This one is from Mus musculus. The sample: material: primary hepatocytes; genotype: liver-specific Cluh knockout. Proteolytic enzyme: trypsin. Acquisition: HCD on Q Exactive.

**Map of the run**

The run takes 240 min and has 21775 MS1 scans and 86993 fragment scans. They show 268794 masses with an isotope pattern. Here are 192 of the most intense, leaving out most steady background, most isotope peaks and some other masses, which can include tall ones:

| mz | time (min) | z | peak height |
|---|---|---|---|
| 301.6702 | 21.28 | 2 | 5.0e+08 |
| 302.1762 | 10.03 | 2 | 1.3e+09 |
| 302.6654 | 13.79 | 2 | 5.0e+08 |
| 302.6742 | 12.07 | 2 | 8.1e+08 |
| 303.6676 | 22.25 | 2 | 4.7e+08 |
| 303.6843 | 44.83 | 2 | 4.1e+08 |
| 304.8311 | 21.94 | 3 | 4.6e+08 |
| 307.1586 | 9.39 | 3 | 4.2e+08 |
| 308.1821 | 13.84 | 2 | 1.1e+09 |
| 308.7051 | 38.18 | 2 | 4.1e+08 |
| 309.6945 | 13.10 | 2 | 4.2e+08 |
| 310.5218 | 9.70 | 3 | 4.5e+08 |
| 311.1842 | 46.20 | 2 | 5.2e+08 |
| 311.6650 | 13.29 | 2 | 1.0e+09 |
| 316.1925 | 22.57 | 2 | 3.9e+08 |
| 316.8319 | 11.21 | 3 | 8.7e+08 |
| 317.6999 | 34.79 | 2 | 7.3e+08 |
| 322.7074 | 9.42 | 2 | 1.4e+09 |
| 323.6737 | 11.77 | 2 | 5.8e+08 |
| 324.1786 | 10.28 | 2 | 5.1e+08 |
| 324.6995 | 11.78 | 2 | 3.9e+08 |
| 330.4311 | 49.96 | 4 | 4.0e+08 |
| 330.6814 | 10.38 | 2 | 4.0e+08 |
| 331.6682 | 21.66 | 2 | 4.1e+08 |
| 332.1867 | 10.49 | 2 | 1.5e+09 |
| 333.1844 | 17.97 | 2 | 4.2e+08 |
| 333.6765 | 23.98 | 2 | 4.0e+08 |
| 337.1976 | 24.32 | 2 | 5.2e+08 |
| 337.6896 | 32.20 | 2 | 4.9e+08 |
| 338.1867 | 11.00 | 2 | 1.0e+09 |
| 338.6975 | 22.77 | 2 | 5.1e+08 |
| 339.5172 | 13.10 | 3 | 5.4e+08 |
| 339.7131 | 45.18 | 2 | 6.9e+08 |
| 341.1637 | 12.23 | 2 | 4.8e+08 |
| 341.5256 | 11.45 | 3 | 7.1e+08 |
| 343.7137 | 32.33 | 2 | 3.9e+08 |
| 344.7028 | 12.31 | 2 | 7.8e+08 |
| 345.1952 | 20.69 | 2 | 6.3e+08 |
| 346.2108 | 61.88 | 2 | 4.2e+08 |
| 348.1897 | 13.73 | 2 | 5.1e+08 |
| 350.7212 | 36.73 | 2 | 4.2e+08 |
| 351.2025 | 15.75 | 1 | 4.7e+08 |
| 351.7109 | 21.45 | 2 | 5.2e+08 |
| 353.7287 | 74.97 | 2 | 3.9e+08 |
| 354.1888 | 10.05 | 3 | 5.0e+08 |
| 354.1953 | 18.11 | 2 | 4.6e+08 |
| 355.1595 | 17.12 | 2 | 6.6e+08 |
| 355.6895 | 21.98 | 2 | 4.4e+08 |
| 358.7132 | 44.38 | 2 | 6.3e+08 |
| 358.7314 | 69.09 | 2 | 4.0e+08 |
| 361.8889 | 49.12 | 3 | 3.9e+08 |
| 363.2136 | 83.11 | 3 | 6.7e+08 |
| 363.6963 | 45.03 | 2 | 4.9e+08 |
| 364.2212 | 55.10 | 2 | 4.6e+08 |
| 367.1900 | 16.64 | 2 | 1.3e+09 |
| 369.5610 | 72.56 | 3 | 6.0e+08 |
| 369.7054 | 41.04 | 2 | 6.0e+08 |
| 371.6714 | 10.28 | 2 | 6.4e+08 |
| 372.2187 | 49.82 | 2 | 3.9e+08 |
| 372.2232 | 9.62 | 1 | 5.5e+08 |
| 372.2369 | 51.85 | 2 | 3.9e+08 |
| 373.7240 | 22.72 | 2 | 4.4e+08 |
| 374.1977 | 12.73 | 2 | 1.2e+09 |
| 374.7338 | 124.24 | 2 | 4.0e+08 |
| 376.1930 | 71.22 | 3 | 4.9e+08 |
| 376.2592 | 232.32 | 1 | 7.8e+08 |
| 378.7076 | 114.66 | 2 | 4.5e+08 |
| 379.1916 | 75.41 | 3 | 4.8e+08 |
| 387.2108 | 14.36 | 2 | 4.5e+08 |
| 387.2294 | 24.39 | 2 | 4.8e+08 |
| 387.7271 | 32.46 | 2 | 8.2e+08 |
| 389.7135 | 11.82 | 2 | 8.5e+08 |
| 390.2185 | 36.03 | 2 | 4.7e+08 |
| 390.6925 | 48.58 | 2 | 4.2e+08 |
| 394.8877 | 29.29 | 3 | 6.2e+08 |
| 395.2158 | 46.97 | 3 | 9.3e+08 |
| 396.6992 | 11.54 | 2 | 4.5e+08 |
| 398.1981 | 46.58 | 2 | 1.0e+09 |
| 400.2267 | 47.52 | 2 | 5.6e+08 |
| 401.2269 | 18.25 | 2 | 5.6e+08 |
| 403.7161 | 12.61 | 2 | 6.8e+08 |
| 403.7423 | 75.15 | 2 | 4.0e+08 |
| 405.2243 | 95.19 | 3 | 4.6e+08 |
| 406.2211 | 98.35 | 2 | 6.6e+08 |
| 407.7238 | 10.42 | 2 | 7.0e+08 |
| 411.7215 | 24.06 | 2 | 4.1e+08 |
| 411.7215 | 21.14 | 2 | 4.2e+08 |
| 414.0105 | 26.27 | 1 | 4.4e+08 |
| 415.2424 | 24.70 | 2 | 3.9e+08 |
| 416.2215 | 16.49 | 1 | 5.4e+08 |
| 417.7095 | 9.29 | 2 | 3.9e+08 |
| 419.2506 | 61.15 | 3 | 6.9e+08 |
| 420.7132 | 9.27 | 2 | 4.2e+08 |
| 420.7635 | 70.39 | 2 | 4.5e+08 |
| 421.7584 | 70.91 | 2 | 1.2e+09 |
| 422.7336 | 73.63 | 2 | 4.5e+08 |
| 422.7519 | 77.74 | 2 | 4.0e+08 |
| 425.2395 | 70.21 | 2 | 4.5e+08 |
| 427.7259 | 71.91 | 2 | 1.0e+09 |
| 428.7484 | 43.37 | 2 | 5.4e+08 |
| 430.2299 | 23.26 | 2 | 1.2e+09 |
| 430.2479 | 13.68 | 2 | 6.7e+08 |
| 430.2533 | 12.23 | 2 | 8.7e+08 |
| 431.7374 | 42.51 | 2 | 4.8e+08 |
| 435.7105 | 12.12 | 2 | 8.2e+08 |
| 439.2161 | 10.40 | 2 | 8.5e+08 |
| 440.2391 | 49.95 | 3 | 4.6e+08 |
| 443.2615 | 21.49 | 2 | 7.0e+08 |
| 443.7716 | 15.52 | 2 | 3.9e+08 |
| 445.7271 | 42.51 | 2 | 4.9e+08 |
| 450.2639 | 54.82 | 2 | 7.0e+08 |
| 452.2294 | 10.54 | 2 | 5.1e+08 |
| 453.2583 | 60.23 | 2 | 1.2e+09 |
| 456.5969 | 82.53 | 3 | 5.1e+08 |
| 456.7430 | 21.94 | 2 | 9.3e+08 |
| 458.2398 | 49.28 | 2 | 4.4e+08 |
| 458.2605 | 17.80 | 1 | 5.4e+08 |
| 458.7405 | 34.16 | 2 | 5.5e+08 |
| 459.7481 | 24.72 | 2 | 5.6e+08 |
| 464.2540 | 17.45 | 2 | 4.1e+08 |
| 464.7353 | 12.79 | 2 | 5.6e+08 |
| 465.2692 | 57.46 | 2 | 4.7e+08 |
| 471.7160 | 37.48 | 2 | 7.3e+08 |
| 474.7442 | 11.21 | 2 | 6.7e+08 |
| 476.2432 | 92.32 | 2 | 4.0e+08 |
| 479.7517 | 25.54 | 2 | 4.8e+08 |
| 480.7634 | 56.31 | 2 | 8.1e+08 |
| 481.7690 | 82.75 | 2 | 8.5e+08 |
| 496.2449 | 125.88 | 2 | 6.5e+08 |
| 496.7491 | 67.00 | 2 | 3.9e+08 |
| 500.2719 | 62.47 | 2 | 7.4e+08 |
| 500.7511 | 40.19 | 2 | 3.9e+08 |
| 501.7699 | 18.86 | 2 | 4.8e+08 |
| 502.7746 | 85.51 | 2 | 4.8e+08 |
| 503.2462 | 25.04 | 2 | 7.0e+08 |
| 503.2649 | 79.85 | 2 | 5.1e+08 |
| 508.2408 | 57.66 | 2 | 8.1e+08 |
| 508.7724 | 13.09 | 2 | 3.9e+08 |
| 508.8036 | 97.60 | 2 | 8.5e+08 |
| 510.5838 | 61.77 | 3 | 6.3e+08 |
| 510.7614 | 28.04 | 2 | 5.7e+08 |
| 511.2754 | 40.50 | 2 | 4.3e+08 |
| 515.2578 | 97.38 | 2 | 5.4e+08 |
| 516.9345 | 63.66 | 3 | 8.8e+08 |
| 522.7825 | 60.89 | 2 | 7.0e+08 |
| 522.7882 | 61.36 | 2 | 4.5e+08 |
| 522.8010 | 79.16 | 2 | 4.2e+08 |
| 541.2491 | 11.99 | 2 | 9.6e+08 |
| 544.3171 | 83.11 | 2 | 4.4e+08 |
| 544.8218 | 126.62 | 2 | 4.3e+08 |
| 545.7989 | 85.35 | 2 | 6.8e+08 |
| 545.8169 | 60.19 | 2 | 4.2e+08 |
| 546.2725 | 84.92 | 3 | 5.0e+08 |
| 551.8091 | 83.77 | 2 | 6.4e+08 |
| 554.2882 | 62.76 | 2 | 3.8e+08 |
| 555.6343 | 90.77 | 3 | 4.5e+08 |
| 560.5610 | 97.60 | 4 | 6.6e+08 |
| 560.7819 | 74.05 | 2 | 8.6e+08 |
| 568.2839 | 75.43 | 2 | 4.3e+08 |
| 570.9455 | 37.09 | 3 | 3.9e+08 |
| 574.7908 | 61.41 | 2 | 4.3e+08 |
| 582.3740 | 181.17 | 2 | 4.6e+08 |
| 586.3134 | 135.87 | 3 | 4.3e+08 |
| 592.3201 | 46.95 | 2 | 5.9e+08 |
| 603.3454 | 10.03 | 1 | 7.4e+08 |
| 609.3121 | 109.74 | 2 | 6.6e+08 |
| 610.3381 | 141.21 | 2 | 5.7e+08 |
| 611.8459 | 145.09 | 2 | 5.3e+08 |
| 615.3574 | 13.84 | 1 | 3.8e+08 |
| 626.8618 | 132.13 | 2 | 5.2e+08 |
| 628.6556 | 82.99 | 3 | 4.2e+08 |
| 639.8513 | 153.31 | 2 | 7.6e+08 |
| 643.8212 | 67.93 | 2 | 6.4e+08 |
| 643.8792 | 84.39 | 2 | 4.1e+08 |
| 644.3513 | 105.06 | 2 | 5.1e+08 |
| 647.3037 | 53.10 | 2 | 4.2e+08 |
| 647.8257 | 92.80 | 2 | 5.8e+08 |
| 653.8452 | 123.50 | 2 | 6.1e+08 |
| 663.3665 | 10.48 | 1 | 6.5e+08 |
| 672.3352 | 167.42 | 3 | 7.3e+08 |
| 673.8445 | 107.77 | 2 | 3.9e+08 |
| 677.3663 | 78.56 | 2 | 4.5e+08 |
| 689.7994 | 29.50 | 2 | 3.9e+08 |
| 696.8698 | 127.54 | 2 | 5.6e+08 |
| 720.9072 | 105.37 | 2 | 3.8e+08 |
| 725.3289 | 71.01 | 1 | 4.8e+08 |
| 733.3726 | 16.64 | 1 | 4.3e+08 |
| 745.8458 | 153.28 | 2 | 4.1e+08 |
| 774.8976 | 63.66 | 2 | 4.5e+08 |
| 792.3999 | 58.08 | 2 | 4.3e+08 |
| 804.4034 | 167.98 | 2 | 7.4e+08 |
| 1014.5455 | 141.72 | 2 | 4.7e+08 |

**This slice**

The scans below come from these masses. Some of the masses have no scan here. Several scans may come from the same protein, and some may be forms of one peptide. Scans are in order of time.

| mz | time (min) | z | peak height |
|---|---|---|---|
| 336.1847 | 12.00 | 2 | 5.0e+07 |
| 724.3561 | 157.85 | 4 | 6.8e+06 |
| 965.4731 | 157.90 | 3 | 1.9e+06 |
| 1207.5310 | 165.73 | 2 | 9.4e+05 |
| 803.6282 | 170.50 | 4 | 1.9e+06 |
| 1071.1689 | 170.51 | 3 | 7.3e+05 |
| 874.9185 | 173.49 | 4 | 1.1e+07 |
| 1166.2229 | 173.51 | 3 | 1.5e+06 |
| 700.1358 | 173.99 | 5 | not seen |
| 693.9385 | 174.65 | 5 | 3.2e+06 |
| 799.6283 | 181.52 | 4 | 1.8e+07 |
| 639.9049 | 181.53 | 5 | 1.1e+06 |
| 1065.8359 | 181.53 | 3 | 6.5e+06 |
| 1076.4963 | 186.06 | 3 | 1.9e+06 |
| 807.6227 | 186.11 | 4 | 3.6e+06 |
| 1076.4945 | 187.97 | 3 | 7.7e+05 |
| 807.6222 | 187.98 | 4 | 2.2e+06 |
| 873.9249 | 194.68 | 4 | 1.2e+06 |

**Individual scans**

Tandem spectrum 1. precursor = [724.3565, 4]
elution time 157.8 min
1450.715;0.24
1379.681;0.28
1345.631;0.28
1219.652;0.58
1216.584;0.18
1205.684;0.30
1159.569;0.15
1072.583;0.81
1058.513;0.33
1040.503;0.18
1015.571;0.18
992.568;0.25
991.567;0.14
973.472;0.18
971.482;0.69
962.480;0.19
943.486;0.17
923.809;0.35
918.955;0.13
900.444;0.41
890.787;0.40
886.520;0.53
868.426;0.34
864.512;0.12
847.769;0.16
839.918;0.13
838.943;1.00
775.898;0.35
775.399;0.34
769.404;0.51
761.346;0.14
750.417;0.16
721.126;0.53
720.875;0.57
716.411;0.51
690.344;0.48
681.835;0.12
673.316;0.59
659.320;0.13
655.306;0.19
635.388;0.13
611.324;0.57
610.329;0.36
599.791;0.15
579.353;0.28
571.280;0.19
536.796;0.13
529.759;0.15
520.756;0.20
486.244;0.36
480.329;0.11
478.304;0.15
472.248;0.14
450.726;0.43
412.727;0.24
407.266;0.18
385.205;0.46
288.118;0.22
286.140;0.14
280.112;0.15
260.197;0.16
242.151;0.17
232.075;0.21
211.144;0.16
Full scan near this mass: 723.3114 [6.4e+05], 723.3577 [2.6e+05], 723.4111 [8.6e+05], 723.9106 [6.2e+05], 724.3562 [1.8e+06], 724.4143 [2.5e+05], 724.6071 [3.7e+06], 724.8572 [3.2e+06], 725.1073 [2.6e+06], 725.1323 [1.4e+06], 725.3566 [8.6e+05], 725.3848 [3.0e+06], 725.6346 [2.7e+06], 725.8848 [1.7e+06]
Peak labels:
  260.197 y2 +LK
  407.266 y3 +F
  478.304 y4 +A
  579.353 y5 +T
  716.411 y6 +H
  886.520 y8 +GI
  1072.583 y10 +GE
  536.796 y10^2
  1219.652 y11 +F
  610.329 y11^2
  1379.681 y12 +C[+57.0215]
  690.344 y12^2
  1450.715 y13 +A
  775.399 y14^2 +V
  839.918 y15^2 +E
  868.426 y16^2 +G
  918.955 y17^2 +T
  962.480 y18^2 +S
  211.144 b2 +PI
  480.329 b4 +LR
  769.404 b6 +C[+57.0215]E
  385.205 b6^2
  900.444 b7 +M
  450.726 b7^2
  971.482 b8 +A
  486.244 b8^2
  1058.513 b9 +S
  529.759 b9^2
  1159.569 b10 +T
  1216.584 b11 +G
  1345.631 b12 +E
  673.316 b12^2
  681.835 y12-NH3^2
  1040.503 b9-H2O
  520.756 b9-H2O^2
  571.280 b10-H2O^2
  599.791 b11-H2O^2
  943.486 a8
  232.075 AC[+57.0215] internal
  286.140 GEV internal
  288.118 TGE internal
  775.898 y14^2 isotope
Sequences that fit:
1. PILRC[+57.0215]EMASTGEVAC[+57.0215]FGEGIHTAFLK, high, 99%

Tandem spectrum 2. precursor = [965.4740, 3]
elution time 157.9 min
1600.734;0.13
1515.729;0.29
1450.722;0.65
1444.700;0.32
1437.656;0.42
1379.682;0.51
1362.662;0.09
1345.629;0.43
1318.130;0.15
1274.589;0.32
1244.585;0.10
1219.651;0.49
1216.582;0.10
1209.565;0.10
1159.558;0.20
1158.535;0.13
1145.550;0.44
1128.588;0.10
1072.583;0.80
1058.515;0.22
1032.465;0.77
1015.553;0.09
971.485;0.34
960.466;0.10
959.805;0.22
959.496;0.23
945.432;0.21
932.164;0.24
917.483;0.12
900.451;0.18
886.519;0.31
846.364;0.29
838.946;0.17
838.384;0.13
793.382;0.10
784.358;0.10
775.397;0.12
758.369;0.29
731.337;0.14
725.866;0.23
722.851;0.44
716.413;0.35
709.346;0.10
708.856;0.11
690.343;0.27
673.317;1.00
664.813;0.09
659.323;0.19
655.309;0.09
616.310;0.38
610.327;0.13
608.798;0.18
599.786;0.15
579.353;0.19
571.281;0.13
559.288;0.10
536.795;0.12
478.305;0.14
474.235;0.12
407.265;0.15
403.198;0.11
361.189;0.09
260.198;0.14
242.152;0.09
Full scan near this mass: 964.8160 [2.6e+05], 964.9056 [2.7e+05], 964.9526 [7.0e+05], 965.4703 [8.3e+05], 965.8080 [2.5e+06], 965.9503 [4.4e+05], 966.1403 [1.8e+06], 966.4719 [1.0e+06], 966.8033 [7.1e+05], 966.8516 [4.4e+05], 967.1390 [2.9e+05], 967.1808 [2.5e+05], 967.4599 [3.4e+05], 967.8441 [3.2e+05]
Same neutral mass as scan 1, in a different charge state and at about the same time. Recurring here: that scan's y10, y10^2, y11, y11^2, y12, y12^2, y13 and y14^2.
Peak labels:
  260.198 y2 +LK
  407.265 y3 +F
  478.305 y4 +A
  579.353 y5 +T
  716.413 y6 +H
  886.519 y8 +GI
  1015.553 y9 +E
  1072.583 y10 +G
  536.795 y10^2
  1219.651 y11 +F
  610.327 y11^2
  1379.682 y12 +C[+57.0215]
  690.343 y12^2
  1450.722 y13 +A
  725.866 y13^2
  775.397 y14^2 +V
  900.451 b7
  971.485 b8 +A
  1058.515 b9 +S
  1159.558 b10 +T
  1216.582 b11 +G
  608.798 b11^2
  1345.629 b12 +E
  673.317 b12^2
  1444.700 b13 +V
  722.851 b13^2
  1515.729 b14 +A
  758.369 b14^2
  838.384 b15^2 +C[+57.0215]
  1158.535 b21^2
  1244.585 b23^2 +TA
  1318.130 b24^2 +F
  1362.662 y12-NH3
  571.281 b10-H2O^2
  599.786 b11-H2O^2
  664.813 b12-NH3^2
  959.805 prec-NH3^3
Sequences that fit:
1. PILRC[+57.0215]EMASTGEVAC[+57.0215]FGEGIHTAFLK, high, 99%

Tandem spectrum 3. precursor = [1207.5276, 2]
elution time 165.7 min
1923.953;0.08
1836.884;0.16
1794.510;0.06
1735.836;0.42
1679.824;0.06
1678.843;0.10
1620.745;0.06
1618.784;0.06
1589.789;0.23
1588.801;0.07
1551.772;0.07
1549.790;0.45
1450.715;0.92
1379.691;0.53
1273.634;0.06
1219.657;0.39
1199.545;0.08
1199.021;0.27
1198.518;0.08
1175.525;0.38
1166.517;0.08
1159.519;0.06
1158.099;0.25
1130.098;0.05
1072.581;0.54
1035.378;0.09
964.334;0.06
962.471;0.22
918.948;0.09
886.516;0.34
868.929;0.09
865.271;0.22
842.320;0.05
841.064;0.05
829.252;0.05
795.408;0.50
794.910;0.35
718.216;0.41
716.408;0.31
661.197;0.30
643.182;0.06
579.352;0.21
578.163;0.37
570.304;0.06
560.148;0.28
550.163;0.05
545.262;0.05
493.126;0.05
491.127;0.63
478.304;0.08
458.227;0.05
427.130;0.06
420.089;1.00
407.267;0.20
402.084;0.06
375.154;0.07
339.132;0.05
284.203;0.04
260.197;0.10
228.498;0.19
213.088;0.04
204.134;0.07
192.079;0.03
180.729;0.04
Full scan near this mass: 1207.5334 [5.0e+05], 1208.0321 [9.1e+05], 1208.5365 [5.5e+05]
Relative to scan 1, the neutral mass is about 480.36 Da lighter. Recurring here: that scan's y6, y8, y10, y11, y12, y13, y17^2 and y18^2. Shifted by that mass: that scan's b7 to 420.089 (b3 here), b8 to 491.127 (b4 here), b9 to 578.163 (b5 here), b12 to 865.271 (b8 here).
Peak labels:
  260.197 y2 +LK
  407.267 y3 +F
  478.304 y4 +A
  579.352 y5 +T
  716.408 y6 +H
  886.516 y8 +GI
  1072.581 y10 +GE
  1219.657 y11 +F
  1379.691 y12 +C[+57.0215]
  1450.715 y13 +A
  1549.790 y14 +V
  1678.843 y15 +E
  1735.836 y16 +G
  1836.884 y17 +T
  918.948 y17^2
  1923.953 y18 +S
  962.471 y18^2
  420.089 b3 +C[+39.9949]EM[+15.9949]
  491.127 b4 +A
  578.163 b5 +S
  865.271 b8 +TGE
  964.334 b9 +V
  1035.378 b10 +A
  402.084 b3-H2O
  427.130 b4-CH4SO
  560.148 b5-H2O
  661.197 b6-H2O
  718.216 b7-H2O
  550.163 a5
  1175.525 prec-CH4SO^2
  1198.518 prec-H2O^2
  1199.021 prec-NH3^2
  375.154 STGE internal
Sequences that fit:
1. C[+39.9949]EM[+15.9949]ASTGEVAC[+57.0215]FGEGIHTAFLK, medium, 75%
2. another sequence or form, very low, 25%

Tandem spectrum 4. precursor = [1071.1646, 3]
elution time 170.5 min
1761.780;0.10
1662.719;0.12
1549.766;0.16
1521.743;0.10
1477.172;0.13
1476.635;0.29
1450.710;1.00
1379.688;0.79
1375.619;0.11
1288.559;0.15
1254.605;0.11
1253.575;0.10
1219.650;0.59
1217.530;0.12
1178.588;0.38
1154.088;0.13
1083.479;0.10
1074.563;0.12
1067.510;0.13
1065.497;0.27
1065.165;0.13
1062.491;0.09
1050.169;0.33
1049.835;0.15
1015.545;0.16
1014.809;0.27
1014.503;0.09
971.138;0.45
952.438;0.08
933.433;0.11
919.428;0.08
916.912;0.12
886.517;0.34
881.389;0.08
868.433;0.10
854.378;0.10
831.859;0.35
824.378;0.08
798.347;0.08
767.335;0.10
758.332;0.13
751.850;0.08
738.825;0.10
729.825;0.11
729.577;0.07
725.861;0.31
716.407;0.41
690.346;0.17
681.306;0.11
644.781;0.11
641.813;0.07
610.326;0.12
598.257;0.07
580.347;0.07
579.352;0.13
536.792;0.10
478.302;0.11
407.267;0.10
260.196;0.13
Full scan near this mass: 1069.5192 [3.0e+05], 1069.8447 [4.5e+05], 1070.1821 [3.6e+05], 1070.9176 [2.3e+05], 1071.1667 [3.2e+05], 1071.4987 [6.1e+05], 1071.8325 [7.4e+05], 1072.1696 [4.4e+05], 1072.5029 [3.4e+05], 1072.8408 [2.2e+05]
Relative to scan 2, this peptide measures about 317.07 Da heavier. Shared peaks include that scan's y9, y10^2, y11, y11^2, y12, y12^2, y13 and y13^2. Shifted by that mass, divided by the ion's charge: scan 2's b7 to 1217.530 (b10 here), b8 to 1288.559 (b11 here), b10 to 1476.635 (b13 here), b11^2 to 767.335 (b14^2 here), b12 to 1662.719 (b15 here).
Peak labels:
  260.196 y2 +LK
  407.267 y3 +F
  478.302 y4 +A
  579.352 y5 +T
  716.407 y6 +H
  886.517 y8 +GI
  1015.545 y9 +E
  536.792 y10^2 +G
  1219.650 y11 +F
  610.326 y11^2
  1379.688 y12 +C[+57.0215]
  690.346 y12^2
  1450.710 y13 +A
  725.861 y13^2
  1549.766 y14 +V
  868.433 y16^2 +GE
  1217.530 b10
  1288.559 b11 +A
  644.781 b11^2
  1375.619 b12 +S
  1476.635 b13 +T
  738.825 b13^2
  767.335 b14^2 +G
  1662.719 b15 +E
  831.859 b15^2
  1761.780 b16 +V
  881.389 b16^2
  916.912 b17^2 +A
  1062.491 y20-H2O^2
  729.825 b13-H2O^2
  758.332 b14-H2O^2
  1049.835 prec-CH4SO^3
  1065.165 prec-H2O^3
  1065.497 prec-NH3^3
  1050.169 prec-CH4SO^3 isotope
Sequences that fit:
1. DADPILRC[+57.0215]EM[+15.9949]ASTGEVAC[+57.0215]FGEGIHTAFLK, high, 99%

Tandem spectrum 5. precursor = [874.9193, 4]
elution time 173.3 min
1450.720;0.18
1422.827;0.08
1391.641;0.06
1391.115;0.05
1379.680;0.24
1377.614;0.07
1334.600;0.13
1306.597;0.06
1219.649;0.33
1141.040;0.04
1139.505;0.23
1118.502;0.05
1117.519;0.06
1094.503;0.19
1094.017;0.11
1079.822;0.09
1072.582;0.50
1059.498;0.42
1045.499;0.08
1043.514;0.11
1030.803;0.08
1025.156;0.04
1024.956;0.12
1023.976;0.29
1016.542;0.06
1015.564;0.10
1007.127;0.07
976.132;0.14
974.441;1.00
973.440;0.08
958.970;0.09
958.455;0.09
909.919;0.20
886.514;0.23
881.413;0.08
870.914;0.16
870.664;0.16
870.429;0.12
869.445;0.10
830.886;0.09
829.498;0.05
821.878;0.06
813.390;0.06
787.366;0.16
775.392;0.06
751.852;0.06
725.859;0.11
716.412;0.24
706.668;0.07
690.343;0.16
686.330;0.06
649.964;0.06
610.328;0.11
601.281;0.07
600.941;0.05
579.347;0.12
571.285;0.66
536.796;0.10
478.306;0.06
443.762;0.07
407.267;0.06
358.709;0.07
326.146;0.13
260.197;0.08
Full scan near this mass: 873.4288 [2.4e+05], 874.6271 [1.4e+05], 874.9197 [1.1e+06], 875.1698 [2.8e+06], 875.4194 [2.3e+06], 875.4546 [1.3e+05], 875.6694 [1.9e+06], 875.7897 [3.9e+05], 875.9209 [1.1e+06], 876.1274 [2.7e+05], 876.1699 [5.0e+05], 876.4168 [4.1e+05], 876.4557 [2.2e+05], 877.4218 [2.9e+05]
Relative to scan 4, the neutral mass is about 285.18 Da heavier. Recurring here: scan 4's y9, y10^2, y11, y11^2, y12, y12^2, y13 and y13^2. Moved by the same mass, divided by the ion's charge: that scan's b11^2 to 787.366 (b13^2 here), b13^2 to 881.413 (b15^2 here), b14^2 to 909.919 (b16^2 here), b15^2 to 974.441 (b17^2 here), b16^2 to 1023.976 (b18^2 here).
Peak labels:
  260.197 y2 +LK
  407.267 y3 +F
  478.306 y4 +A
  579.347 y5 +T
  716.412 y6 +H
  358.709 y6^2
  829.498 y7 +I
  886.514 y8 +G
  443.762 y8^2
  1015.564 y9 +E
  1072.582 y10 +G
  536.796 y10^2
  1219.649 y11 +F
  610.328 y11^2
  1379.680 y12 +C[+57.0215]
  690.343 y12^2
  1450.720 y13 +A
  725.859 y13^2
  775.392 y14^2 +V
  976.132 y26^3
  571.285 b5
  751.852 b12^2
  787.366 b13^2 +A
  830.886 b14^2 +S
  881.413 b15^2 +T
  909.919 b16^2 +G
  974.441 b17^2 +E
  649.964 b17^3
  1023.976 b18^2 +V
  1059.498 b19^2 +A
  706.668 b19^3
  1139.505 b20^2 +C[+57.0215]
  1334.600 b24^2
  1391.115 b25^2 +I
  973.440 b26^3 +H
  1007.127 b27^3 +T
  1030.803 b28^3 +A
  1079.822 b29^3 +F
  1117.519 b30^3 +L
  821.878 b14-H2O^2
  870.429 prec-H2O^4
  870.664 prec-NH3^4
  870.914 prec-NH3^4 isotope
Sequences that fit:
1. LRDADP[+15.9949]ILRC[+57.0215]EM[+15.9949]ASTGEVAC[+57.0215]FGEGIHTAFLK, medium, 70%
2. another sequence or form, very low, 30%

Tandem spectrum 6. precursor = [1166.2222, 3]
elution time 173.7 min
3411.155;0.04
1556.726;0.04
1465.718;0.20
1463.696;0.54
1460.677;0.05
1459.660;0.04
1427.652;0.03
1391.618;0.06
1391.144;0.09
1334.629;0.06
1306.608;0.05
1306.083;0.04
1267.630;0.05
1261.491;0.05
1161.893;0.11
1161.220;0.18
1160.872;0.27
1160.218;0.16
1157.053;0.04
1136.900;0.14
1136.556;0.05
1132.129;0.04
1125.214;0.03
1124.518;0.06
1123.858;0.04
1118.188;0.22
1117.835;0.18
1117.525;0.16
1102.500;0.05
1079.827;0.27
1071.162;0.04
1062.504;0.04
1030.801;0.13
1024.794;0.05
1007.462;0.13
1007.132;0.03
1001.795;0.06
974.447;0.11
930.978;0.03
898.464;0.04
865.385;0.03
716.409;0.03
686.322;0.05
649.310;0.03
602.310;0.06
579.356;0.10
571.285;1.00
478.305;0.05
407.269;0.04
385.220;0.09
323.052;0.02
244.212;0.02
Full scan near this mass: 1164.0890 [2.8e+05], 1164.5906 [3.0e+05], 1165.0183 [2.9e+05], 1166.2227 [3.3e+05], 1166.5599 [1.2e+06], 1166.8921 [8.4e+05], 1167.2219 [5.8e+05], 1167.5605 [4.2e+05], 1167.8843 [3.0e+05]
Peak labels:
  407.269 y3 +FLK
  478.305 y4 +A
  579.356 y5 +T
  716.409 y6 +H
  1463.696 y26^2
  1556.726 y28^2 +AD
  385.220 b3 +LRD
  571.285 b5 +AD
  974.447 b17^2
  1306.083 b23^2
  1391.144 b25^2 +GI
  1459.660 b26^2 +H
  1160.218 prec-H2O^3
Sequences that fit:
1. LRDADPILRC[+57.0215]EM[+31.9898]ASTGEVAC[+57.0215]FGEGIHTAFLK, very low, 35%
2. another sequence or form, medium, 65%

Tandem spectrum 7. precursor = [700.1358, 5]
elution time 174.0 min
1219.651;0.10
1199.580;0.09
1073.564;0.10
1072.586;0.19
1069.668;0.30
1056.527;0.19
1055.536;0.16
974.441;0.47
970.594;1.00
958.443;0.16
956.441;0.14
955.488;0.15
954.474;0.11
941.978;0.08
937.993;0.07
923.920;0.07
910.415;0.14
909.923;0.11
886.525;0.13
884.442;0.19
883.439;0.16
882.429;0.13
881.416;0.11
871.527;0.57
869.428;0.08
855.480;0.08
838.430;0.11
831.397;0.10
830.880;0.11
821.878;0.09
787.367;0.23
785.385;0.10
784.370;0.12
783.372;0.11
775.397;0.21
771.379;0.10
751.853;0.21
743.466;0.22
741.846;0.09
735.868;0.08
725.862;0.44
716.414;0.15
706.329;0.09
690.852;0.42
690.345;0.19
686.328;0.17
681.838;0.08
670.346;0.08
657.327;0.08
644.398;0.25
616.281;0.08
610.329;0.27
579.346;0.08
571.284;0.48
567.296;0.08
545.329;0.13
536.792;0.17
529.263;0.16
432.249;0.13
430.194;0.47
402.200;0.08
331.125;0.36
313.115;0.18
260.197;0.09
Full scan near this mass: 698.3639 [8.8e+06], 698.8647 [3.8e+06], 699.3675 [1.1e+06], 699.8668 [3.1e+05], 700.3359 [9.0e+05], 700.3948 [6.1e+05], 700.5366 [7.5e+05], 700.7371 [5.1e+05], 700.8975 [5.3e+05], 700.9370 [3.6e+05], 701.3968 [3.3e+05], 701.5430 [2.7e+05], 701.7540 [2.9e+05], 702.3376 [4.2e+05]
Relative to scan 2, the neutral mass is about 602.24 Da heavier. Shared peaks include that scan's y8, y10, y10^2, y11, y11^2, y12^2, y13^2 and y14^2. Shifted by that mass, divided by the ion's charge: scan 2's b11^2 to 909.923 (b16^2 here), b12^2 to 974.441 (b17^2 here).
Peak labels:
  260.197 y2 +LK
  579.346 y5 +TAF
  716.414 y6 +H
  886.525 y8 +GI
  1072.586 y10 +GE
  536.792 y10^2
  1219.651 y11 +F
  610.329 y11^2
  690.345 y12^2 +C[+57.0215]
  725.862 y13^2 +A
  775.397 y14^2 +V
  571.284 b5
  670.346 b11^2
  751.853 b12^2 +M[+31.9898]
  787.367 b13^2 +A
  830.880 b14^2 +S
  881.416 b15^2 +T
  909.923 b16^2 +G
  974.441 b17^2 +E
  1055.536 y10-NH3
  681.838 y12-NH3^2
  831.397 y15-NH3^2
  821.878 b14-H2O^2
Sequences that fit:
1. LRDADPILRC[+57.0215]EM[+31.9898]ASTGEVAC[+57.0215]FGEGIHTAFLK, fairly high, 85%
2. another sequence or form, very low, 15%

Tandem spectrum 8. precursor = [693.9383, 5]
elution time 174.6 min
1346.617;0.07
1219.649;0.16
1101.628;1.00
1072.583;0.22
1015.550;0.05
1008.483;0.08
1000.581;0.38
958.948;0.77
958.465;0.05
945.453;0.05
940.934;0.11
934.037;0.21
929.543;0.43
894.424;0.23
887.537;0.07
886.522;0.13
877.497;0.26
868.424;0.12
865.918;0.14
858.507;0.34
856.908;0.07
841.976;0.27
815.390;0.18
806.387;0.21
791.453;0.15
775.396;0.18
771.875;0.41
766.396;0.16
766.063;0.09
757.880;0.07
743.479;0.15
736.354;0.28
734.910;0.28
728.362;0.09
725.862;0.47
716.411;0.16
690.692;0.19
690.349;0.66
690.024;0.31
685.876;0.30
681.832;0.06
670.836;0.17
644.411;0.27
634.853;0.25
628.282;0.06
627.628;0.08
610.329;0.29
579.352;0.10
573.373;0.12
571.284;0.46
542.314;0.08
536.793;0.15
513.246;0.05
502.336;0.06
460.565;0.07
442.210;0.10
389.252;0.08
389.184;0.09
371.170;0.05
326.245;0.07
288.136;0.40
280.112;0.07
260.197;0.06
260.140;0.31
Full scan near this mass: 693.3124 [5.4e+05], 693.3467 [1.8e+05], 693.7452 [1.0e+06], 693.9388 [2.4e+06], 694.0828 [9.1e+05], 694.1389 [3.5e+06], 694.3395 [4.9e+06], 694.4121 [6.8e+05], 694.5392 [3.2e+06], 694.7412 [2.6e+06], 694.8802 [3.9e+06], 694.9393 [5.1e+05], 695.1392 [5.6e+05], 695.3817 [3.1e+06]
Peak labels: none made
Sequences that fit: no peptide assigned

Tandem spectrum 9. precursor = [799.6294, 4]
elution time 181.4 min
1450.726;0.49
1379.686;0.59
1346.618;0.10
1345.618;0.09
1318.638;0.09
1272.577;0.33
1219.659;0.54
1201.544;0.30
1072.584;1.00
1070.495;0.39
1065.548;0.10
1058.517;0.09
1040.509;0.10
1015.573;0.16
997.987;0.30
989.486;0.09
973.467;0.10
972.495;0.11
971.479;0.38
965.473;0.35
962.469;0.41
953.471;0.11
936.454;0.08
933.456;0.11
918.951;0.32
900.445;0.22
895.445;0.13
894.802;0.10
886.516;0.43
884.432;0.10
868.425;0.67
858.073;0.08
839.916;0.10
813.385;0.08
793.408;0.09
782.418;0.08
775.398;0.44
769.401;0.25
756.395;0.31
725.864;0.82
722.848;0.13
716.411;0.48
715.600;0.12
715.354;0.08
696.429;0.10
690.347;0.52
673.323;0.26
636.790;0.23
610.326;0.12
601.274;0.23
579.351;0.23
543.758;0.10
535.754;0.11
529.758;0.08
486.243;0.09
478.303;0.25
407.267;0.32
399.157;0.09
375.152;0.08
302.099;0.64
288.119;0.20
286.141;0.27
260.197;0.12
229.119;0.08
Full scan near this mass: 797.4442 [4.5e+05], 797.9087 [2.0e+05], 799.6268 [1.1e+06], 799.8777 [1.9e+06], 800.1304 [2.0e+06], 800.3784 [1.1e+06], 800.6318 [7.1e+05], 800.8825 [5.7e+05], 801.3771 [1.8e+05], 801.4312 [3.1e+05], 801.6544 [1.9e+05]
Compared with scan 4, the neutral mass is about 15.98 Da lighter. Shared peaks include scan 4's y8, y11, y11^2, y12, y12^2, y13, y13^2 and y16^2. Shifted by that mass, divided by the ion's charge: that scan's b10 to 1201.544, b11 to 1272.577, b11^2 to 636.790.
Peak labels:
  260.197 y2 +LK
  407.267 y3 +F
  478.303 y4 +A
  579.351 y5 +T
  716.411 y6 +H
  886.516 y8 +GI
  1015.573 y9 +E
  1072.584 y10 +G
  1219.659 y11 +F
  610.326 y11^2
  1379.686 y12 +C[+57.0215]
  690.347 y12^2
  1450.726 y13 +A
  725.864 y13^2
  775.398 y14^2 +V
  839.916 y15^2 +E
  868.425 y16^2 +G
  918.951 y17^2 +T
  962.469 y18^2 +S
  997.987 y19^2 +A
  965.473 y26^3
  302.099 b3 +DAD
  399.157 b4 +P
  1070.495 b9
  535.754 b9^2
  1201.544 b10 +M
  601.274 b10^2
  1272.577 b11 +A
  636.790 b11^2
  953.471 y18-H2O^2
  989.486 y19-NH3^2
  229.119 EV internal
  286.141 GEV internal
  288.119 TGE internal
  375.152 STGE internal
  769.401 PILRC[+57.0215]E internal
Sequences that fit:
1. DADPILRC[+57.0215]EMASTGEVAC[+57.0215]FGEGIHTAFLK, high, 99%

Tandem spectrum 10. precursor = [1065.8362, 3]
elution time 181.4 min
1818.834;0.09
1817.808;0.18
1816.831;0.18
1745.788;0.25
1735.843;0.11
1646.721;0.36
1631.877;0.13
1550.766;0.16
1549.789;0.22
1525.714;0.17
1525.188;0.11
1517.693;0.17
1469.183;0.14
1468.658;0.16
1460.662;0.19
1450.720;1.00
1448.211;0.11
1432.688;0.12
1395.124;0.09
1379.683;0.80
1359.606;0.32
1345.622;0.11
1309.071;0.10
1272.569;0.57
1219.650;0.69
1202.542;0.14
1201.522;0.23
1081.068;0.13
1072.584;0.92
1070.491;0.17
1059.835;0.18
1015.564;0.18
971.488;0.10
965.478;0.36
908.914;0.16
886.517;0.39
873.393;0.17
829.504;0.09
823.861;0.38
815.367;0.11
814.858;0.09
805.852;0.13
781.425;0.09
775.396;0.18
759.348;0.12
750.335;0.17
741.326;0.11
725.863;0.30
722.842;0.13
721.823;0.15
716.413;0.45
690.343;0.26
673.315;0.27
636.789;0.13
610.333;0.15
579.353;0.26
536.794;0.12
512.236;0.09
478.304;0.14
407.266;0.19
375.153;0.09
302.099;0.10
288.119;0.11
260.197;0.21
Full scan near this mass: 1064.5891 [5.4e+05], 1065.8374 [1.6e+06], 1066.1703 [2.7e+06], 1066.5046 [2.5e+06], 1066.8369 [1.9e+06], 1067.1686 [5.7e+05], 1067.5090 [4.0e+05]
Same neutral mass as scan 9, in a different charge state and at about the same time. Shared peaks include that scan's y11, y11^2, y12, y12^2, y13, y13^2, y14^2 and y26^3.
Peak labels:
  260.197 y2 +LK
  407.266 y3 +F
  478.304 y4 +A
  579.353 y5 +T
  716.413 y6 +H
  829.504 y7 +I
  886.517 y8 +G
  1015.564 y9 +E
  1072.584 y10 +G
  536.794 y10^2
  1219.650 y11 +F
  610.333 y11^2
  1379.683 y12 +C[+57.0215]
  690.343 y12^2
  1450.720 y13 +A
  725.863 y13^2
  1549.789 y14 +V
  775.396 y14^2
  1735.843 y16 +GE
  965.478 y26^3
  302.099 b3 +DAD
  512.236 b5 +PI
  781.425 b7 +LR
  1070.491 b9 +C[+57.0215]E
  1201.522 b10 +M
  1272.569 b11 +A
  636.789 b11^2
  1359.606 b12 +S
  1460.662 b13 +T
  1517.693 b14 +G
  759.348 b14^2
  1646.721 b15 +E
  823.861 b15^2
  1745.788 b16 +V
  873.393 b16^2
  1816.831 b17 +A
  908.914 b17^2
  1309.071 b24^2
  1395.124 b26^2 +TA
  1468.658 b27^2 +F
  1525.188 b28^2 +L
  1432.688 y13-H2O
  721.823 b13-H2O^2
  750.335 b14-H2O^2
  814.858 b15-H2O^2
  1059.835 prec-H2O^3
  288.119 TGE internal
  375.153 STGE internal
  815.367 b15-H2O^2 isotope
Sequences that fit:
1. DADPILRC[+57.0215]EMASTGEVAC[+57.0215]FGEGIHTAFLK, high, 99%

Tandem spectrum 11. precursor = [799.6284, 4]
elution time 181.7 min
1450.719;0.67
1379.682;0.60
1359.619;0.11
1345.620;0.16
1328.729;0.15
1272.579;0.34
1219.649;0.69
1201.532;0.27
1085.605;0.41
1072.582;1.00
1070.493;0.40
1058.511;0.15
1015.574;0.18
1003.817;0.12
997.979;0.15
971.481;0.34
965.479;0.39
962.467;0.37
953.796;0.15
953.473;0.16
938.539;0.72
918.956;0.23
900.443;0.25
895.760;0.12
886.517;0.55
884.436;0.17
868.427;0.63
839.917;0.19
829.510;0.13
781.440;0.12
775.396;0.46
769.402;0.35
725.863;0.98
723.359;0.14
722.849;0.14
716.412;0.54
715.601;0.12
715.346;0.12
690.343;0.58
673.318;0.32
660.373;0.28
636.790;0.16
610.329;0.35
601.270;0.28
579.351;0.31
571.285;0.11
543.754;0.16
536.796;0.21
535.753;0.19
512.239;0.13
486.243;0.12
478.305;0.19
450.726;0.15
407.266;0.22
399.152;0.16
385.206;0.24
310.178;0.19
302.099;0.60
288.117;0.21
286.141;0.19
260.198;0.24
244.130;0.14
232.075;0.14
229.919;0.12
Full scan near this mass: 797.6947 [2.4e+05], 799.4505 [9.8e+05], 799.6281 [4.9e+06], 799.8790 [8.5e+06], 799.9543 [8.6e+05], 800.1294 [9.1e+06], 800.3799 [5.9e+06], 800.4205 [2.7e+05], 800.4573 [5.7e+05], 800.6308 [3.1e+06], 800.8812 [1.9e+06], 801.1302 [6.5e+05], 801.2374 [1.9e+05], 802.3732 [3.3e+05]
The same neutral mass as scan 10, at another charge and at about the same time. Recurring here: scan 10's y11, y11^2, y12, y12^2, y13, y13^2, y14^2 and y26^3.
Peak labels:
  260.198 y2 +LK
  407.266 y3 +F
  478.305 y4 +A
  579.351 y5 +T
  716.412 y6 +H
  886.517 y8 +GI
  1072.582 y10 +GE
  536.796 y10^2
  1219.649 y11 +F
  610.329 y11^2
  1379.682 y12 +C[+57.0215]
  690.343 y12^2
  1450.719 y13 +A
  725.863 y13^2
  775.396 y14^2 +V
  839.917 y15^2 +E
  868.427 y16^2 +G
  918.956 y17^2 +T
  962.467 y18^2 +S
  997.979 y19^2 +A
  965.479 y26^3
  1003.817 y27^3 +D
  302.099 b3 +DAD
  399.152 b4 +P
  512.239 b5 +I
  1070.493 b9
  535.753 b9^2
  1201.532 b10 +M
  601.270 b10^2
  1272.579 b11 +A
  636.790 b11^2
  1359.619 b12 +S
  953.473 y18-H2O^2
  232.075 AC[+57.0215] internal
  286.141 GEV internal
  288.117 TGE internal
  769.402 PILRC[+57.0215]E internal
Sequences that fit:
1. DADPILRC[+57.0215]EMASTGEVAC[+57.0215]FGEGIHTAFLK, high, 99%
Apparently also in the isolation window: GLVDKFPLFTAVYK, charge 2, m/z 799.45; its peaks: y2 310.178, b6 660.373, y8 938.539, y9 1085.605, y11 1328.729

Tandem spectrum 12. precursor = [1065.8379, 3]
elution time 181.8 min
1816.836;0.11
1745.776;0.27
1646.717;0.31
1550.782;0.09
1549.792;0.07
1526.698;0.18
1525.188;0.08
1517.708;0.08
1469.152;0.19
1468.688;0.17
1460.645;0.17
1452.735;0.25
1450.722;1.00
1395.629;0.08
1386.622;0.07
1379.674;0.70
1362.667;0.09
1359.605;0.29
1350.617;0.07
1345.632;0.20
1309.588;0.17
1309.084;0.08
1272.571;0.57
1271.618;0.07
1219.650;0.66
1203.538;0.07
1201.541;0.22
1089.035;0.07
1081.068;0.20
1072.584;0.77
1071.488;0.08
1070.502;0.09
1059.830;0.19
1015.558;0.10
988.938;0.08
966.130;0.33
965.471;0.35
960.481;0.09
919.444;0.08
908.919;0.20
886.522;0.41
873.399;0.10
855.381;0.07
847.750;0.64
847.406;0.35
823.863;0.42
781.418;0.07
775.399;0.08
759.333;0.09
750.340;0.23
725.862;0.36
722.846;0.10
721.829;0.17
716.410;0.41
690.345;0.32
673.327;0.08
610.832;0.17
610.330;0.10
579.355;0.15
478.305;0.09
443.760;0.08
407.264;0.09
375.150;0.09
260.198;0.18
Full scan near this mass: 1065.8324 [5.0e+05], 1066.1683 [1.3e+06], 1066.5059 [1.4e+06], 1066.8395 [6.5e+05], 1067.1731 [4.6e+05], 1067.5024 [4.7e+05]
Same neutral mass as scan 9, in a different charge state and at about the same time. Shared peaks include scan 9's y11, y11^2, y12, y12^2, y13, y13^2, y14^2 and y26^3.
Peak labels:
  260.198 y2 +LK
  407.264 y3 +F
  478.305 y4 +A
  579.355 y5 +T
  716.410 y6 +H
  886.522 y8 +GI
  443.760 y8^2
  1015.558 y9 +E
  1072.584 y10 +G
  1219.650 y11 +F
  610.330 y11^2
  1379.674 y12 +C[+57.0215]
  690.345 y12^2
  1450.722 y13 +A
  725.862 y13^2
  1549.792 y14 +V
  775.399 y14^2
  965.471 y26^3
  781.418 b7
  1070.502 b9 +C[+57.0215]E
  1201.541 b10 +M
  1272.571 b11 +A
  1359.605 b12 +S
  1460.645 b13 +T
  759.333 b14^2 +G
  1646.717 b15 +E
  823.863 b15^2
  1745.776 b16 +V
  873.399 b16^2
  1816.836 b17 +A
  908.919 b17^2
  988.938 b18^2 +C[+57.0215]
  1309.084 b24^2
  1525.188 b28^2
  1362.667 y12-NH3
  721.829 b13-H2O^2
  750.340 b14-H2O^2
  1350.617 b25-H2O^2
  1386.622 b26-NH3^2
  1059.830 prec-H2O^3
  375.150 STGE internal
  1309.588 b24^2 isotope
  1550.782 y14 isotope
Sequences that fit:
1. DADPILRC[+57.0215]EMASTGEVAC[+57.0215]FGEGIHTAFLK, high, 99%

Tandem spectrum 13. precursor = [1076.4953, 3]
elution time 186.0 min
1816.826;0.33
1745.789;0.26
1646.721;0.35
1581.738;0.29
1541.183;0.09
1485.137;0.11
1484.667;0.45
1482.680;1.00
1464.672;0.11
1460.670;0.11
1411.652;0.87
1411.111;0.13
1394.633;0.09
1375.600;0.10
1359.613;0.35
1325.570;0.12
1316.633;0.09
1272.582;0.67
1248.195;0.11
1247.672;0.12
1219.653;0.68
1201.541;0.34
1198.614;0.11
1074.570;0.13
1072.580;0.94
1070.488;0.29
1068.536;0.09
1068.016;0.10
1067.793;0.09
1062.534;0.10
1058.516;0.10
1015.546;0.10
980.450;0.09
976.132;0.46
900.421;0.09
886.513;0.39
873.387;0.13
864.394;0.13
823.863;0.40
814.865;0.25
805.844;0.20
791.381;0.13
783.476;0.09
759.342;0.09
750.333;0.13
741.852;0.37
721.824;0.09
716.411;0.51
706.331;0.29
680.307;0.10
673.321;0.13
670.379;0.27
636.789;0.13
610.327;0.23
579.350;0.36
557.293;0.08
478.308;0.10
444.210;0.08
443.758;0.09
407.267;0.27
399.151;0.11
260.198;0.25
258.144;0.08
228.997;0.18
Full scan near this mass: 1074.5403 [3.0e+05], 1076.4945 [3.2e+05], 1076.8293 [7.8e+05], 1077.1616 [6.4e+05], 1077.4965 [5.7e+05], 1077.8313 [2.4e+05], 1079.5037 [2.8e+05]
Peak labels: none made
Sequences that fit: unassigned

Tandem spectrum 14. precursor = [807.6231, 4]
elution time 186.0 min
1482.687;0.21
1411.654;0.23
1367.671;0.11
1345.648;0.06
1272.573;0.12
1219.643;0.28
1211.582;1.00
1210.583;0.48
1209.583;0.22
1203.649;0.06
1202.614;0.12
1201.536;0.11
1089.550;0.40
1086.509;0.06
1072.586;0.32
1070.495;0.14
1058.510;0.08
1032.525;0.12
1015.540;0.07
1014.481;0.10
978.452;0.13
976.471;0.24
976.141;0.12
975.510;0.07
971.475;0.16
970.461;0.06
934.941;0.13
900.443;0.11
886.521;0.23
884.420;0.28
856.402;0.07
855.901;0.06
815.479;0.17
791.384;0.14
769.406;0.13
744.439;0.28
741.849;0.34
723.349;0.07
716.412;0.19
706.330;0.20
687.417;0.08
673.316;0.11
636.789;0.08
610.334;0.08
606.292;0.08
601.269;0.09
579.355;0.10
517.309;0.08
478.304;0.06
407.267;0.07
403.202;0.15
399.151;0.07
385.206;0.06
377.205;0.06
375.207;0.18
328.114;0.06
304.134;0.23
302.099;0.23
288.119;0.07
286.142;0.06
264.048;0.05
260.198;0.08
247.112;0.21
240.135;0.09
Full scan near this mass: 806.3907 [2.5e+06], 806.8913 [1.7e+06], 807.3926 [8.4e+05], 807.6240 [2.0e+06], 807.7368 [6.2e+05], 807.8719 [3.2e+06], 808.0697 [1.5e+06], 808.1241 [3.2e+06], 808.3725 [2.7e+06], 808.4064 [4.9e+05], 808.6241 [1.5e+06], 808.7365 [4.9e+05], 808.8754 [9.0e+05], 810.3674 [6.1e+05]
Peak labels: none made
Sequences that fit: unidentified

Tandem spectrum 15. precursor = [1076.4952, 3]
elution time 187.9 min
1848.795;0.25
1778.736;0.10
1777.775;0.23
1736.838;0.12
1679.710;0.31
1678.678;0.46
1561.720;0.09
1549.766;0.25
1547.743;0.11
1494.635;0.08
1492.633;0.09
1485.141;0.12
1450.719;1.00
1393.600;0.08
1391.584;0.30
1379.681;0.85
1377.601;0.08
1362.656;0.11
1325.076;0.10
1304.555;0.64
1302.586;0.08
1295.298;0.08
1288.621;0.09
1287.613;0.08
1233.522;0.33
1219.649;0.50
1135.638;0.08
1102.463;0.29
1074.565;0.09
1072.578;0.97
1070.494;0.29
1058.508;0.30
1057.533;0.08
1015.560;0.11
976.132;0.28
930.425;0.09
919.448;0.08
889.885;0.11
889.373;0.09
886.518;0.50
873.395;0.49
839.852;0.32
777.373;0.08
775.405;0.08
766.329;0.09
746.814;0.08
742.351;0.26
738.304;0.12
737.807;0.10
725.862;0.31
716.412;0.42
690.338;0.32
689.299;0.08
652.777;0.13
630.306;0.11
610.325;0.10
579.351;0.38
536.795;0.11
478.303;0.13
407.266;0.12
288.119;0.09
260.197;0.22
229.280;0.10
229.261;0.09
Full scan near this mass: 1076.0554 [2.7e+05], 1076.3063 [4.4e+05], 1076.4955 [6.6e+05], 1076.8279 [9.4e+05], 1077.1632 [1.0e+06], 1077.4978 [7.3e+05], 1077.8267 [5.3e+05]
Against scan 12, this peptide measures about 31.97 Da heavier. Recurring here: scan 12's y11, y11^2, y12, y12^2, y13, y13^2, y14 and y14^2. Shifted by that mass: scan 12's b10 to 1233.522, b11 to 1304.555, b12 to 1391.584, b13 to 1492.633, b15 to 1678.678.
Peak labels:
  260.197 y2 +LK
  407.266 y3 +F
  478.303 y4 +A
  579.351 y5 +T
  716.412 y6 +H
  886.518 y8 +GI
  1015.560 y9 +E
  1072.578 y10 +G
  536.795 y10^2
  1219.649 y11 +F
  610.325 y11^2
  1379.681 y12 +C[+57.0215]
  690.338 y12^2
  1450.719 y13 +A
  725.862 y13^2
  1549.766 y14 +V
  775.405 y14^2
  976.132 y26^3
  1070.494 b9
  1233.522 b10 +M[+31.9898]
  1304.555 b11 +A
  652.777 b11^2
  1391.584 b12 +S
  1492.633 b13 +T
  746.814 b13^2
  1678.678 b15 +GE
  839.852 b15^2
  1777.775 b16 +V
  889.373 b16^2
  1848.795 b17 +A
  1325.076 b24^2
  1362.656 y12-NH3
  1547.743 y28-H2O^2
  737.807 b13-H2O^2
  738.304 b13-NH3^2
  766.329 b14-H2O^2
  288.119 TGE internal
Sequences that fit:
1. DADPILRC[+57.0215]EM[+31.9898]ASTGEVAC[+57.0215]FGEGIHTAFLK, fairly high, 90%

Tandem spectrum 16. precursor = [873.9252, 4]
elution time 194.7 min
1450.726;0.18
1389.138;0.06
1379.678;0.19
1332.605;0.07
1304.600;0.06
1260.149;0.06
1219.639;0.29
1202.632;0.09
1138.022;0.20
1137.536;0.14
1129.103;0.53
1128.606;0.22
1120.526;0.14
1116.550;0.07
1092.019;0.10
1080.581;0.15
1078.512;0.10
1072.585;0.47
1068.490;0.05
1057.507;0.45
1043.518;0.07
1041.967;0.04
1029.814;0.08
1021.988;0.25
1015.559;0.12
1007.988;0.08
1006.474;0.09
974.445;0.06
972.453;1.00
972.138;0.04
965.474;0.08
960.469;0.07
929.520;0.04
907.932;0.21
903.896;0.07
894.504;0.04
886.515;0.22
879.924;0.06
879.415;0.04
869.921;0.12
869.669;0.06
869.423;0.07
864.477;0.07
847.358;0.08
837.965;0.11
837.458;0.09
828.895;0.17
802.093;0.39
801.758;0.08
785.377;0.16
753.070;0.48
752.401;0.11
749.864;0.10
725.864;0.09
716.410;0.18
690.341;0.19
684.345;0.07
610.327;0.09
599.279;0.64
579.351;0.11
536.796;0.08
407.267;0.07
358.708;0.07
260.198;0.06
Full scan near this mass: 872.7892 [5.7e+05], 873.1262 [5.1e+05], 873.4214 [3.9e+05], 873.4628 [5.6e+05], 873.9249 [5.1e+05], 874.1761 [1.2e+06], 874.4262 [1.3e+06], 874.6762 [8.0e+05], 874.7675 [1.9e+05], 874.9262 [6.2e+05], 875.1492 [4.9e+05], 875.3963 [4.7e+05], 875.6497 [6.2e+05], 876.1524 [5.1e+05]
Peak labels:
  260.198 y2 +LK
  407.267 y3 +F
  579.351 y5 +TA
  716.410 y6 +H
  358.708 y6^2
  886.515 y8 +GI
  1015.559 y9 +E
  1072.585 y10 +G
  536.796 y10^2
  1219.639 y11 +F
  610.327 y11^2
  1379.678 y12 +C[+57.0215]
  690.341 y12^2
  1450.726 y13 +A
  725.864 y13^2
  965.474 y26^3
  599.279 b5
  684.345 b11^2
  749.864 b12^2 +M
  785.377 b13^2 +A
  828.895 b14^2 +S
  879.415 b15^2 +T
  907.932 b16^2 +G
  972.453 b17^2 +E
  1021.988 b18^2 +V
  1057.507 b19^2 +A
  1137.536 b20^2 +C[+57.0215]
  1332.605 b24^2
  1389.138 b25^2 +I
  1078.512 b29^3
  1202.632 y11-NH3
  869.423 prec-H2O^4
  869.669 prec-NH3^4
  869.921 prec-NH3^4 isotope
  879.924 b15^2 isotope
Sequences that fit:
1. [+27.9949]-LRDADPILRC[+57.0215]EMASTGEVAC[+57.0215]FGEGIHTAFLK, very low, 35%
2. another sequence or form, medium, 65%

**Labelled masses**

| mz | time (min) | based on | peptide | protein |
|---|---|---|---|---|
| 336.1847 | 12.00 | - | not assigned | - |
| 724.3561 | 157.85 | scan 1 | PILRC[+57.0215]EMASTGEVAC[+57.0215]FGEGIHTAFLK | Cps1 |
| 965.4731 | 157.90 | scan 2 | PILRC[+57.0215]EMASTGEVAC[+57.0215]FGEGIHTAFLK | Cps1 |
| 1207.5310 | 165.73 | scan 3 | C[+39.9949]EM[+15.9949]ASTGEVAC[+57.0215]FGEGIHTAFLK (uncertain) | Cps1, if the peptide is right |
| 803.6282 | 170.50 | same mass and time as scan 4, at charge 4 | DADPILRC[+57.0215]EM[+15.9949]ASTGEVAC[+57.0215]FGEGIHTAFLK | Cps1 |
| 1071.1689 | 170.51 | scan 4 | DADPILRC[+57.0215]EM[+15.9949]ASTGEVAC[+57.0215]FGEGIHTAFLK | Cps1 |
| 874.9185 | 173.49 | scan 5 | LRDADP[+15.9949]ILRC[+57.0215]EM[+15.9949]ASTGEVAC[+57.0215]FGEGIHTAFLK (uncertain) | Cps1, if the peptide is right |
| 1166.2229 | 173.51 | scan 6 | LRDADPILRC[+57.0215]EM[+31.9898]ASTGEVAC[+57.0215]FGEGIHTAFLK (only a guess) | Cps1, if the peptide is right |
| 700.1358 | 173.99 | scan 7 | LRDADPILRC[+57.0215]EM[+31.9898]ASTGEVAC[+57.0215]FGEGIHTAFLK | Cps1 |
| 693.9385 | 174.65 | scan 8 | not assigned | - |
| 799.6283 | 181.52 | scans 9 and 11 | DADPILRC[+57.0215]EMASTGEVAC[+57.0215]FGEGIHTAFLK | Cps1 |
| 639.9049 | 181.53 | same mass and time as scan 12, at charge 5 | DADPILRC[+57.0215]EMASTGEVAC[+57.0215]FGEGIHTAFLK | Cps1 |
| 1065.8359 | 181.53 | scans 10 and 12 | DADPILRC[+57.0215]EMASTGEVAC[+57.0215]FGEGIHTAFLK | Cps1 |
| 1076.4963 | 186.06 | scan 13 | not assigned | - |
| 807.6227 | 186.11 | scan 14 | not assigned | - |
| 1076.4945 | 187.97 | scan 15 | DADPILRC[+57.0215]EM[+31.9898]ASTGEVAC[+57.0215]FGEGIHTAFLK | Cps1 |
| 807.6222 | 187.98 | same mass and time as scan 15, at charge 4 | DADPILRC[+57.0215]EM[+31.9898]ASTGEVAC[+57.0215]FGEGIHTAFLK | Cps1 |
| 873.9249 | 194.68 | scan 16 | [+27.9949]-LRDADPILRC[+57.0215]EMASTGEVAC[+57.0215]FGEGIHTAFLK (only a guess) | Cps1, if the peptide is right |

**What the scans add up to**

- Scans 1, 2, 4, 7, 9, 10, 11, 12 and 15: 3 peptides of Carbamoyl-phosphate synthase [ammonia], mitochondrial (Cps1, Q8C196). These scans cover residues 1318-1348 of its 1500 residues. Scans 3, 5, 6 and 16 may belong here too.